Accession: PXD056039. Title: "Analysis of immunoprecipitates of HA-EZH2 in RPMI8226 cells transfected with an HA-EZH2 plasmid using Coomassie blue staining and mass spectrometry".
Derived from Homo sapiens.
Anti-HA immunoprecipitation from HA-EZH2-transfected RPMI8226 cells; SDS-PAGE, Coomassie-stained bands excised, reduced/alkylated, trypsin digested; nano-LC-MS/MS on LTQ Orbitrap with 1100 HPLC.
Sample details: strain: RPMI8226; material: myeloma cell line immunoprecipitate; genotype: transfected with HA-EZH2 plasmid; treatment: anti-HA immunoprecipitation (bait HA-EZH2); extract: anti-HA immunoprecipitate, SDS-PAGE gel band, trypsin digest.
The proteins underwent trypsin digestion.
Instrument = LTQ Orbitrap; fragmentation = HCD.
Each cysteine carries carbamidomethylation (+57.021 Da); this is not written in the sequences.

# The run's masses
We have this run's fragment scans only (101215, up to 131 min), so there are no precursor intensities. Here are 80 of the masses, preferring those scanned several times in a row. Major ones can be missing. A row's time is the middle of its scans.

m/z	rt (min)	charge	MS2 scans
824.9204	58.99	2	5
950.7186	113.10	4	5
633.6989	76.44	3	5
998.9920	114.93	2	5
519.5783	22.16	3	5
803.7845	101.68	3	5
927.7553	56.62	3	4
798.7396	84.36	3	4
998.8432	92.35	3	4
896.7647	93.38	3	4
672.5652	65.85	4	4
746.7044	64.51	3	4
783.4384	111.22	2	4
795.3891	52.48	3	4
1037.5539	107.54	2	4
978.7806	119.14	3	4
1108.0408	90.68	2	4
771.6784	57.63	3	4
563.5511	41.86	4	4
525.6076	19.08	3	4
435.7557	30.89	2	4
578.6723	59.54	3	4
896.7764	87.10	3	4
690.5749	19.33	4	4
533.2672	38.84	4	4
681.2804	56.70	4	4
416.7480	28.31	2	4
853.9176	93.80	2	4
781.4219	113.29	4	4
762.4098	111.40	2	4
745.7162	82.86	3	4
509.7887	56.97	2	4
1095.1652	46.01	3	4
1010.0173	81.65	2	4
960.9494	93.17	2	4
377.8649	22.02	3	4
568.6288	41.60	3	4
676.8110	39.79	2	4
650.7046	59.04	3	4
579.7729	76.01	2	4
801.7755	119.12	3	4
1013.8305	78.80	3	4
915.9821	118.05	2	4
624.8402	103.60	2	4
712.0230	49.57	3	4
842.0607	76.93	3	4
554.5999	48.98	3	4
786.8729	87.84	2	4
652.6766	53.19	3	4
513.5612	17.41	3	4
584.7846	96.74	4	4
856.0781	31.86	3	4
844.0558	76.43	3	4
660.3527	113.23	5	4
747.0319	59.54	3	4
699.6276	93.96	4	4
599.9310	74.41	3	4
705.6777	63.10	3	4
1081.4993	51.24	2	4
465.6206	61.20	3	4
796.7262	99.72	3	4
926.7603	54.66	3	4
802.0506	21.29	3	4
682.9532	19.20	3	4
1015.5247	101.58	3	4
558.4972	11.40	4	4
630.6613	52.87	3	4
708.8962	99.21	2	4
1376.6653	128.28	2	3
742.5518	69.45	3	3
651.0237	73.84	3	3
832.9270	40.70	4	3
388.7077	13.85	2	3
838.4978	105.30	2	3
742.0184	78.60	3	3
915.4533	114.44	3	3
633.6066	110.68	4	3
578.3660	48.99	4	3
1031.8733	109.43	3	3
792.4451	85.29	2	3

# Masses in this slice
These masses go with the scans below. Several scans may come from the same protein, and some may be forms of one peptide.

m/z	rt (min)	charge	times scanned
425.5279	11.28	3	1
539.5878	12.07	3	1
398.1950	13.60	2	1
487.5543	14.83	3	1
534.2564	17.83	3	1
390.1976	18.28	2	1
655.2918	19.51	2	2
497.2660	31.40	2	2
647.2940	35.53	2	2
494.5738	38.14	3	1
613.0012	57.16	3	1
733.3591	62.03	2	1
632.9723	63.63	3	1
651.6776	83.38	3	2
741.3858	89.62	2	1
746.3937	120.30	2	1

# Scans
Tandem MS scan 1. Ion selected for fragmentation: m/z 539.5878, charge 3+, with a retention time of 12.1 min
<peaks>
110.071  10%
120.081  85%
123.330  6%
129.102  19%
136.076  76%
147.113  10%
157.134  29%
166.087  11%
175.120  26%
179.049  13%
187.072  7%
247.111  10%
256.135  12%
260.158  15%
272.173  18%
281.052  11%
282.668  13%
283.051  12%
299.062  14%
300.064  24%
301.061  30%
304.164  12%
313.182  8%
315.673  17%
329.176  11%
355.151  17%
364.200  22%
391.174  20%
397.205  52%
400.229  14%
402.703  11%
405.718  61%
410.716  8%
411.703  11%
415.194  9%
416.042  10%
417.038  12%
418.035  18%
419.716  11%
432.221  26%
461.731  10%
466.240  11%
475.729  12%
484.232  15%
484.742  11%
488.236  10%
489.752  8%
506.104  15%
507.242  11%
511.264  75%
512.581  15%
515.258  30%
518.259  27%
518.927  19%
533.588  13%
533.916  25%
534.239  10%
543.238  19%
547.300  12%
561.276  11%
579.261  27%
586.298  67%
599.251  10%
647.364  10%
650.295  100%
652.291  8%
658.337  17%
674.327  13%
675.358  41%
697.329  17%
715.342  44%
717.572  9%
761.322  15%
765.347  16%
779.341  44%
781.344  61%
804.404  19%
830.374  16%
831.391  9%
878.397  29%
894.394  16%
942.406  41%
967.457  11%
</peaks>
Best match: RKDFQYEAM(ox)QER
Match confidence: very strong
Protein: Tuftelin-interacting protein 11 (TFIP11, Q9UBB9)
Fragment matches:
mz,ion
175.120,y1
304.164,y2
432.221,y3
579.261,y4
650.295,y5
779.341,y6
942.406,y7
400.229,b3
547.300,b4
675.358,b5
419.716,b6(2+)
967.457,b7
484.232,b7(2+)
415.194,y3-NH3
515.258,y4-CH4SO
586.298,y5-CH4SO
715.342,y6-CH4SO
761.322,y6-H2O
658.337,b5-NH3
329.176,b5-H2O(2+)
410.716,b6-H2O(2+)
475.729,b7-NH3(2+)
647.364,a5
518.259,precursor-CH4SO(3+)
533.588,precursor-H2O(3+)
533.916,precursor-NH3(3+)
120.081,imm(F)
136.076,imm(Y)

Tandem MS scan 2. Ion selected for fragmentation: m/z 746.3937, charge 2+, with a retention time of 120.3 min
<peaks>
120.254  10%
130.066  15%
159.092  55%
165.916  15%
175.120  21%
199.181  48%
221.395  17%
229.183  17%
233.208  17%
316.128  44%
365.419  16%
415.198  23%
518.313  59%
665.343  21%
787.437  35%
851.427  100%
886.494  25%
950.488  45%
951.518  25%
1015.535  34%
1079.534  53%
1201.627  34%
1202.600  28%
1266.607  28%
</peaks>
Best match: LIWEVWM(ox)PFVR
Match confidence: very strong
Protein: Tuftelin-interacting protein 11 (TFIP11, Q9UBB9)
Fragment matches:
mz,ion
175.120,y1
518.313,y4
665.343,y5
851.427,y6
950.488,y7
1079.534,y8
886.494,y7-CH4SO
1015.535,y8-CH4SO
199.181,a2
316.128,internal-WE
415.198,internal-WEV
159.092,imm(W)

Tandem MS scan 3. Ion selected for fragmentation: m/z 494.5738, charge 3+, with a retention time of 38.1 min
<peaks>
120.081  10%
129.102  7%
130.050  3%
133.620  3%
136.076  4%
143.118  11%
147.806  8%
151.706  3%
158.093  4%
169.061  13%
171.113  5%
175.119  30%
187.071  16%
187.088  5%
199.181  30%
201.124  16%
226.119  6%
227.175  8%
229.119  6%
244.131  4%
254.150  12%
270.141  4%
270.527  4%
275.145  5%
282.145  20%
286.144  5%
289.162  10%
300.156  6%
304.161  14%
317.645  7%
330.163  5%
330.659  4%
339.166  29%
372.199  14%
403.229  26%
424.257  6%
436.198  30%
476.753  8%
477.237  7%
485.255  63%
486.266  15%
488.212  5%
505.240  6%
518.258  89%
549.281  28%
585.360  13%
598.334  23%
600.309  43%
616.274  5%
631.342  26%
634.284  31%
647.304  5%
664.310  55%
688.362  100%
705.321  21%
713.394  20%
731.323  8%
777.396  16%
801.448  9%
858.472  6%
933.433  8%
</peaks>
Best match: DKFNEALDIM(ox)NR
Match confidence: very strong
Protein: Tuftelin-interacting protein 11 (TFIP11, Q9UBB9)
Fragment matches:
mz,ion
175.119,y1
289.162,y2
436.198,y3
549.281,y4
275.145,y4(2+)
664.310,y5
777.396,y6
244.131,b2
505.240,b4
634.284,b5
317.645,b5(2+)
705.321,b6
933.433,b8
158.093,y1-NH3
372.199,y3-CH4SO
600.309,y5-CH4SO
713.394,y6-CH4SO
226.119,b2-H2O
488.212,b4-NH3
616.274,b5-H2O
120.081,imm(F)
Likely interfering peptide: EGLGLDVER (2+), giving b2 187.071, b3 300.156, y2 304.161, y3 403.229, y4 518.258, y5 631.342, y6 688.362, y7 801.448, y8 858.472

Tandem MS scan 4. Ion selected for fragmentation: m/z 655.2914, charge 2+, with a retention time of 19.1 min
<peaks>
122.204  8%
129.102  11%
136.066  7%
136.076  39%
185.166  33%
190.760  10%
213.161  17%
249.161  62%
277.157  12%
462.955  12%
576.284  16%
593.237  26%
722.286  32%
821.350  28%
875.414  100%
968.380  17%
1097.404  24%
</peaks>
Best match: VLEM(ox)VEECER
Match confidence: very strong
Protein: Tuftelin-interacting protein 11 (TFIP11, Q9UBB9)
Fragment matches:
mz,ion
593.237,y4
722.286,y5
821.350,y6
968.380,y7
1097.404,y8
213.161,b2
185.166,a2

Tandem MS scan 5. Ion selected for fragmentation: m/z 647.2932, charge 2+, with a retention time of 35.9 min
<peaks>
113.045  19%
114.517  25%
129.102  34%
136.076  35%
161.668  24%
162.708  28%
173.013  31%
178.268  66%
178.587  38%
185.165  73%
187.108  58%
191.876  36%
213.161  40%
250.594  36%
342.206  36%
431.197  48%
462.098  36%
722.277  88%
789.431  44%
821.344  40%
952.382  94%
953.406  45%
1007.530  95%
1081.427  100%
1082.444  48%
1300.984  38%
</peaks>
Compared with scan 4, this peptide measures about 16.00 Da lighter. Shared peaks include scan 4's b2, y5 and y6. Moved by the same mass: scan 4's y7 to 952.382, y8 to 1081.427.
Best match: VLEMVEECER
Match confidence: strong
Protein: Tuftelin-interacting protein 11 (TFIP11, Q9UBB9)
Fragment matches:
mz,ion
722.277,y5
821.344,y6
952.382,y7
1081.427,y8
213.161,b2
342.206,b3
185.165,a2

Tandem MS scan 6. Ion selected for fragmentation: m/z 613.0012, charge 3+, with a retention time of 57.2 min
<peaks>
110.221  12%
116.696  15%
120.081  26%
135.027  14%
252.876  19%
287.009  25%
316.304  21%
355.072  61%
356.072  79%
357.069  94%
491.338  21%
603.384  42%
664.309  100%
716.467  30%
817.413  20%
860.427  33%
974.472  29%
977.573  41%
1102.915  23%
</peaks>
Best match: ARDYSAPVNFISAGLKK
Match confidence: strong
Protein: Tuftelin-interacting protein 11 (TFIP11, Q9UBB9)
Fragment matches:
mz,ion
603.384,y6
716.467,y7
977.573,y9
664.309,b6
860.427,b8
974.472,b9
120.081,imm(F)

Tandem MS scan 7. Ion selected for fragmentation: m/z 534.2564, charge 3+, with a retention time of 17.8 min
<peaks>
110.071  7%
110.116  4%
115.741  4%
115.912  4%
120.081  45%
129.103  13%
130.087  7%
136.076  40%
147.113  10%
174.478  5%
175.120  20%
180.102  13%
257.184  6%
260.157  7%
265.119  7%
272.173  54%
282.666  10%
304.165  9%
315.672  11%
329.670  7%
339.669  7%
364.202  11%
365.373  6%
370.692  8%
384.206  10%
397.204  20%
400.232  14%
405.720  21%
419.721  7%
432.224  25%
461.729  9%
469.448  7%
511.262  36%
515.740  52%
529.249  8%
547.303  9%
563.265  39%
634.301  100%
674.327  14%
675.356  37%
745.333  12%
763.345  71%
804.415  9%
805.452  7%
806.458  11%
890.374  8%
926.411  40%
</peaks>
Relative to scan 1, the neutral mass is about 15.99 Da lighter. The peaks in common include that scan's b3, b4, b5, b6(2+), y1, y2 and y3. Shifted by that mass: that scan's y4 to 563.265, y5 to 634.301, y6 to 763.345, y7 to 926.411.
Best match: RKDFQYEAMQER
Match confidence: very strong
Protein: Tuftelin-interacting protein 11 (TFIP11, Q9UBB9)
Fragment matches:
mz,ion
175.120,y1
304.165,y2
432.224,y3
563.265,y4
634.301,y5
763.345,y6
926.411,y7
400.232,b3
547.303,b4
675.356,b5
419.721,b6(2+)
745.333,y6-H2O
329.670,b5-NH3(2+)
120.081,imm(F)
136.076,imm(Y)

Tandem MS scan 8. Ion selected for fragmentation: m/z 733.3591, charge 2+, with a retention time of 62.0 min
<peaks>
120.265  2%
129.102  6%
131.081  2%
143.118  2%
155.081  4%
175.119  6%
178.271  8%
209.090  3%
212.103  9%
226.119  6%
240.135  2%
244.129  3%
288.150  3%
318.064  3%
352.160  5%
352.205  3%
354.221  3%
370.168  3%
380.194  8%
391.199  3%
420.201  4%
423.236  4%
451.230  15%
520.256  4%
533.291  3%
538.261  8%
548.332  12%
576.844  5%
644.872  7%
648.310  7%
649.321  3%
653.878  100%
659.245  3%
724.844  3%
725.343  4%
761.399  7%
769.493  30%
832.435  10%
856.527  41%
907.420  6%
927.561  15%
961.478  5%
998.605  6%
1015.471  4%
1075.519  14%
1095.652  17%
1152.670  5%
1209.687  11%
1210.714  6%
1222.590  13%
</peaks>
Compared with scan 3, the neutral mass is about 16.00 Da lighter. Recurring here: that scan's b2 and y1. Moved by the same mass: that scan's y3 to 420.201, y4 to 533.291, y5 to 648.310, y6 to 761.399.
Best match: DKFNEALDIMNR
Match confidence: very strong
Protein: Tuftelin-interacting protein 11 (TFIP11, Q9UBB9)
Fragment matches:
mz,ion
175.119,y1
420.201,y3
533.291,y4
648.310,y5
761.399,y6
832.435,y7
961.478,y8
1075.519,y9
538.261,y9(2+)
1222.590,y10
244.129,b2
391.199,b3
226.119,b2-H2O
724.844,precursor-NH3(2+)
725.343,precursor-NH3(2+) iso1
Likely interfering peptide: SAPGGPAASPSALLLR (2+), giving y7 769.493, y8 856.527, y9 927.561, y10 998.605, y11 1095.652, y12 1152.670

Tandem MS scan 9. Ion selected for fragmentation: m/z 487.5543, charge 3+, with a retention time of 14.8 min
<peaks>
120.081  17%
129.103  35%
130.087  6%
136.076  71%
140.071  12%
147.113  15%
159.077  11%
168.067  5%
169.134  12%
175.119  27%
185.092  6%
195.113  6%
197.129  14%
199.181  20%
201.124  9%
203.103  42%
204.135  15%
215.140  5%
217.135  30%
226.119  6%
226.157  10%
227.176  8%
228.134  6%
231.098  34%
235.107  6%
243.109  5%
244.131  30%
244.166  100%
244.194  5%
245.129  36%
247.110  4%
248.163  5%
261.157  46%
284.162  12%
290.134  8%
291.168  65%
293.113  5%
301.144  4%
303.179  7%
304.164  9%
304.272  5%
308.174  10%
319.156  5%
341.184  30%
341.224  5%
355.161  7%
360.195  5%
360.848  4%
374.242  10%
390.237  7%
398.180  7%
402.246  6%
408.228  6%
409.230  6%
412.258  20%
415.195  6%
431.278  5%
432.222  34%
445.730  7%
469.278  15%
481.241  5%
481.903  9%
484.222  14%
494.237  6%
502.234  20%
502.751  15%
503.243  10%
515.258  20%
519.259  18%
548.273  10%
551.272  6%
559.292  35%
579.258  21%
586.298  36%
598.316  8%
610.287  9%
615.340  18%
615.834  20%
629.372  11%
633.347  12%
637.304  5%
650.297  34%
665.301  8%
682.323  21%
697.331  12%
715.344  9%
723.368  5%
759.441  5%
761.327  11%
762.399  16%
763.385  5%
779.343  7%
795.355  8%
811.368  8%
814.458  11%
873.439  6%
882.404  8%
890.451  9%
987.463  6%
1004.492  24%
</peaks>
Relative to scan 1, the neutral mass is about 156.10 Da lighter. Recurring here: that scan's y1, y2, y3, y4, y5 and y6. Shifted by that mass: scan 1's b3 to 244.131 (b2 here), b5 to 519.259 (b4 here), b7 to 811.368 (b6 here).
Best match: KDFQYEAM(ox)QER
Match confidence: very strong
Protein: Tuftelin-interacting protein 11 (TFIP11, Q9UBB9)
Fragment matches:
mz,ion
175.119,y1
304.164,y2
432.222,y3
579.258,y4
290.134,y4(2+)
650.297,y5
779.343,y6
244.131,b2
519.259,b4
682.323,b5
811.368,b6
882.404,b7
415.195,y3-NH3
515.258,y4-CH4SO
586.298,y5-CH4SO
715.344,y6-CH4SO
761.327,y6-H2O
226.119,b2-H2O
502.234,b4-NH3
665.301,b5-NH3
120.081,imm(F)
136.076,imm(Y)

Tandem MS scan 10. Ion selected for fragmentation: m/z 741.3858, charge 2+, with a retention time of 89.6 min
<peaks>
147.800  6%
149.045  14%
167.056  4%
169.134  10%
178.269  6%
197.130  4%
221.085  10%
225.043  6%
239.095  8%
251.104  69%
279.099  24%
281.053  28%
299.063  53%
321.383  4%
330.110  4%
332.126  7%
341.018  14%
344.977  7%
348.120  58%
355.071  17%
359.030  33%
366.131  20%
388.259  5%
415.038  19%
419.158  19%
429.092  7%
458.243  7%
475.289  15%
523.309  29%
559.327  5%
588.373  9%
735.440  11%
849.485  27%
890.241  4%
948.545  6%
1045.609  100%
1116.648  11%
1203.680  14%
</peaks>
Best match: DYSAPVNFISAGLK
Match confidence: very strong
Protein: Tuftelin-interacting protein 11 (TFIP11, Q9UBB9)
Fragment matches:
mz,ion
388.259,y4
475.289,y5
588.373,y6
735.440,y7
849.485,y8
948.545,y9
1045.609,y10
523.309,y10(2+)
1116.648,y11
1203.680,y12
279.099,b2
366.131,b3
348.120,b3-H2O
419.158,b4-H2O
251.104,a2
169.134,internal-PV-CO
197.130,internal-PV
458.243,internal-PVNF

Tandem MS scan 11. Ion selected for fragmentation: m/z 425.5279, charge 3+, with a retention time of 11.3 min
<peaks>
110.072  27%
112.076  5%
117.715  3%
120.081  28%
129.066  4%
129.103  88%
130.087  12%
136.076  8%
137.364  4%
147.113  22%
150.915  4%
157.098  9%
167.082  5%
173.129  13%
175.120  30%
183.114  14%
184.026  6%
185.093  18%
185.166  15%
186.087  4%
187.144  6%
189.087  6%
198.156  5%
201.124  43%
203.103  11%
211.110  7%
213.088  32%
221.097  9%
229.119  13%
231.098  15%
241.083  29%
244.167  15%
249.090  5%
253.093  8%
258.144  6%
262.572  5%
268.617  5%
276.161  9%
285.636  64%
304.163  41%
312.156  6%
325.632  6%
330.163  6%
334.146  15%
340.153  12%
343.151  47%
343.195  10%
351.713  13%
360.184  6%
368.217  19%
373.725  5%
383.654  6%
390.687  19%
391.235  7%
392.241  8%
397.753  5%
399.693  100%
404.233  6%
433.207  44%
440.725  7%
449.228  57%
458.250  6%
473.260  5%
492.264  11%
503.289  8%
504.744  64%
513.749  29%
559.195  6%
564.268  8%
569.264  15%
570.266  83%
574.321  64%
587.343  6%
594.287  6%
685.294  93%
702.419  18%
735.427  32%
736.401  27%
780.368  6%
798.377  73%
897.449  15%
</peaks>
Best match: M(ox)TEVLDHEER
Match confidence: very strong
Protein: Tuftelin-interacting protein 11 (TFIP11, Q9UBB9)
Fragment matches:
mz,ion
175.120,y1
304.163,y2
433.207,y3
570.266,y4
285.636,y4(2+)
685.294,y5
343.151,y5(2+)
798.377,y6
399.693,y6(2+)
897.449,y7
449.228,y7(2+)
513.749,y8(2+)
564.268,y9(2+)
249.090,b2
334.146,y5-H2O(2+)
780.368,y6-H2O
390.687,y6-H2O(2+)
504.744,y8-H2O(2+)
185.093,b2-CH4SO
221.097,a2
201.124,internal-EV-CO
203.103,internal-TE-CO
211.110,internal-EV-H2O
213.088,internal-TE-H2O
229.119,internal-EV
231.098,internal-TE
253.093,internal-DH
110.072,imm(H)

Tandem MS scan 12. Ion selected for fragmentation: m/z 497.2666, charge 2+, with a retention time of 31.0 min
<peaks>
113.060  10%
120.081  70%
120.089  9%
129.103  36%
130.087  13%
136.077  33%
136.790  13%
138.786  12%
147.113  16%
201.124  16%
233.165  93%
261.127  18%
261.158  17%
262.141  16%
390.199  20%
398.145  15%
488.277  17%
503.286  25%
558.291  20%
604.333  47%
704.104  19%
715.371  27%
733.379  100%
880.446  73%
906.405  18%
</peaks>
Best match: IFETLQDK
Match confidence: very strong
Protein: Tuftelin-interacting protein 11 (TFIP11, Q9UBB9)
Fragment matches:
mz,ion
147.113,y1
262.141,y2
503.286,y4
733.379,y6
880.446,y7
261.158,b2
390.199,b3
604.333,b5
129.103,y1-H2O
130.087,y1-NH3
715.371,b6-NH3
233.165,a2
120.081,imm(F)

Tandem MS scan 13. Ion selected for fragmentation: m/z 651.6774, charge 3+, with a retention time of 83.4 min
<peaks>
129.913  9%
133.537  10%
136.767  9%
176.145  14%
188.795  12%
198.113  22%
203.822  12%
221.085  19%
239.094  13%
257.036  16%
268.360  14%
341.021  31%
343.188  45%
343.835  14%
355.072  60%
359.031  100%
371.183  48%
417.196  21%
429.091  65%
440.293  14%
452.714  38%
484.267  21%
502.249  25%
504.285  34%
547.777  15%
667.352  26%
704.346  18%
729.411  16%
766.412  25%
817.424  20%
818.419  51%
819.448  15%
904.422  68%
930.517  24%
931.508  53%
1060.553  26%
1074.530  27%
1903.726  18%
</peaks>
Best match: M(ox)SDRVDLAVAIVYPLM(ox)K
Match confidence: strong
Protein: Tuftelin-interacting protein 11 (TFIP11, Q9UBB9)
Fragment matches:
mz,ion
504.285,y4
667.352,y5
766.412,y6
417.196,b7(2+)
904.422,b8
452.714,b8(2+)
502.249,b9(2+)
1074.530,b10

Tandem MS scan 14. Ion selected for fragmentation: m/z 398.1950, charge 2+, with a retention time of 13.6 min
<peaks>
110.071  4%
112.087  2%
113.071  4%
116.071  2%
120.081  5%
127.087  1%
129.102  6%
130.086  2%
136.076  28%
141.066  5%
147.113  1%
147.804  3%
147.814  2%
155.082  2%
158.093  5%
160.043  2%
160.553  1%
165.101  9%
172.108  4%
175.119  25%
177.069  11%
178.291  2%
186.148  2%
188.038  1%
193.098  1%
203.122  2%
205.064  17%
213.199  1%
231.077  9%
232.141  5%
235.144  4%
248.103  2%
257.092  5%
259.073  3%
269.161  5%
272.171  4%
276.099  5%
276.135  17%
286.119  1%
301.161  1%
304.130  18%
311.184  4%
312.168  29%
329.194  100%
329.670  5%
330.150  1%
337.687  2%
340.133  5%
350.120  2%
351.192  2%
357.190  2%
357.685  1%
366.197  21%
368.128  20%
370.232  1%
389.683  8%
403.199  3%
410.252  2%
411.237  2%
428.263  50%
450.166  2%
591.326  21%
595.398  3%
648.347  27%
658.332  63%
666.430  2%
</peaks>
Best match: M(ox)GYVPGR
Match confidence: very strong
Protein: Tuftelin-interacting protein 11 (TFIP11, Q9UBB9)
Fragment matches:
mz,ion
175.119,y1
232.141,y2
329.194,y3
428.263,y4
591.326,y5
648.347,y6
205.064,b2
368.128,b3
158.093,y1-NH3
311.184,y3-H2O
312.168,y3-NH3
410.252,y4-H2O
411.237,y4-NH3
141.066,b2-CH4SO
304.130,b3-CH4SO
350.120,b3-H2O
403.199,b4-CH4SO
177.069,a2
340.133,a3
366.197,precursor-CH4SO(2+)
389.683,precursor-NH3(2+)
127.087,internal-PG-CO
155.082,internal-PG
112.087,imm(R-NH3)
136.076,imm(Y)

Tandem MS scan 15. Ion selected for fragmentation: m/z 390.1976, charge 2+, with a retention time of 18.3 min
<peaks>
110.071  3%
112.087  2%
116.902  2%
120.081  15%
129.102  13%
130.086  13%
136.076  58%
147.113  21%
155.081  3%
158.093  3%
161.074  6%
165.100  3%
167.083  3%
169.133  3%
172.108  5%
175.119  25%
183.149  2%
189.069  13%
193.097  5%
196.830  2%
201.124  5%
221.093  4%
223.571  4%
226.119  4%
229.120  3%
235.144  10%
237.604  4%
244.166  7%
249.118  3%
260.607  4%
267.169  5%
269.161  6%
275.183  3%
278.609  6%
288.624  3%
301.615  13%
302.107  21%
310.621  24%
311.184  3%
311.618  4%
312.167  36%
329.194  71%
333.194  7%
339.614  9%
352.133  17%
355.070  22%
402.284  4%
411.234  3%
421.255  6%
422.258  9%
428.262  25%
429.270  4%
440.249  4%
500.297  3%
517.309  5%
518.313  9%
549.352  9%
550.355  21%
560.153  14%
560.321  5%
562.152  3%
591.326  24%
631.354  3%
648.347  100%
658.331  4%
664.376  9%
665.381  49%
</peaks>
Compared with scan 14, the neutral mass is about 15.99 Da lighter. The peaks in common include scan 14's y1, y3, y4, y5 and y6. Shifted by that mass: that scan's b2 to 189.069, b3 to 352.133.
Best match: MGYVPGR
Match confidence: very strong
Protein: Tuftelin-interacting protein 11 (TFIP11, Q9UBB9)
Fragment matches:
mz,ion
175.119,y1
329.194,y3
428.262,y4
591.326,y5
648.347,y6
189.069,b2
352.133,b3
158.093,y1-NH3
311.184,y3-H2O
312.167,y3-NH3
411.234,y4-NH3
161.074,a2
155.081,internal-PG
193.097,internal-GY-CO
221.093,internal-GY
112.087,imm(R-NH3)
136.076,imm(Y)

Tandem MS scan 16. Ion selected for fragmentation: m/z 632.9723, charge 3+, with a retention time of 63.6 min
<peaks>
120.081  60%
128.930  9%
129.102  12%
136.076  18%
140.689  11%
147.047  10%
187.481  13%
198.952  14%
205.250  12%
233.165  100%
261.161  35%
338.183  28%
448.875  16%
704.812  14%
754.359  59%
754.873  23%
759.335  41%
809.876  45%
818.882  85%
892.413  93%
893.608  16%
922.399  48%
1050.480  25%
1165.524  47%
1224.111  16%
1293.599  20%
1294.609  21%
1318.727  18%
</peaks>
Against scan 12, this peptide measures about 903.38 Da heavier. Shared peaks include scan 12's b2. Moved by the same mass: that scan's y1 to 1050.480 (y7 here), y2 to 1165.524 (y8 here).
Best match: IFETLQDKYYEEYR
Match confidence: very strong
Protein: Tuftelin-interacting protein 11 (TFIP11, Q9UBB9)
Fragment matches:
mz,ion
338.183,y2
759.335,y5
922.399,y6
1050.480,y7
1165.524,y8
754.359,y11(2+)
818.882,y12(2+)
892.413,y13(2+)
261.161,b2
809.876,y12-H2O(2+)
233.165,a2
120.081,imm(F)
136.076,imm(Y)

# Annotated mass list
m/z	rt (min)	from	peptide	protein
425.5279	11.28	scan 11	M(ox)TEVLDHEER	TFIP11
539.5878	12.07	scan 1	RKDFQYEAM(ox)QER	TFIP11
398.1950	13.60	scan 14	M(ox)GYVPGR	TFIP11
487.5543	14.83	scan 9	KDFQYEAM(ox)QER	TFIP11
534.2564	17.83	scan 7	RKDFQYEAMQER	TFIP11
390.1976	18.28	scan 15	MGYVPGR	TFIP11
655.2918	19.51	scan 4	VLEM(ox)VEECER	TFIP11
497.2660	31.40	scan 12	IFETLQDK	TFIP11
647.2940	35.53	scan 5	VLEMVEECER	TFIP11
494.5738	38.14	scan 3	DKFNEALDIM(ox)NR	TFIP11
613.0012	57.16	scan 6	ARDYSAPVNFISAGLKK	TFIP11
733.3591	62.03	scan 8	DKFNEALDIMNR	TFIP11
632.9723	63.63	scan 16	IFETLQDKYYEEYR	TFIP11
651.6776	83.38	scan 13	M(ox)SDRVDLAVAIVYPLM(ox)K	TFIP11
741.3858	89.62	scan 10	DYSAPVNFISAGLK	TFIP11
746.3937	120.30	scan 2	LIWEVWM(ox)PFVR	TFIP11

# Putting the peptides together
- Scans 1, 2, 3, 4, 5, 6, 7, 8, 9, 10, 11, 12, 13, 14, 15 and 16: 12 peptides of Tuftelin-interacting protein 11 (TFIP11, Q9UBB9). These scans cover residues 71-87, 160-166, 359-368, 376-385, 403-433, 480-490, 702-713 and 740-751 of its 837 residues.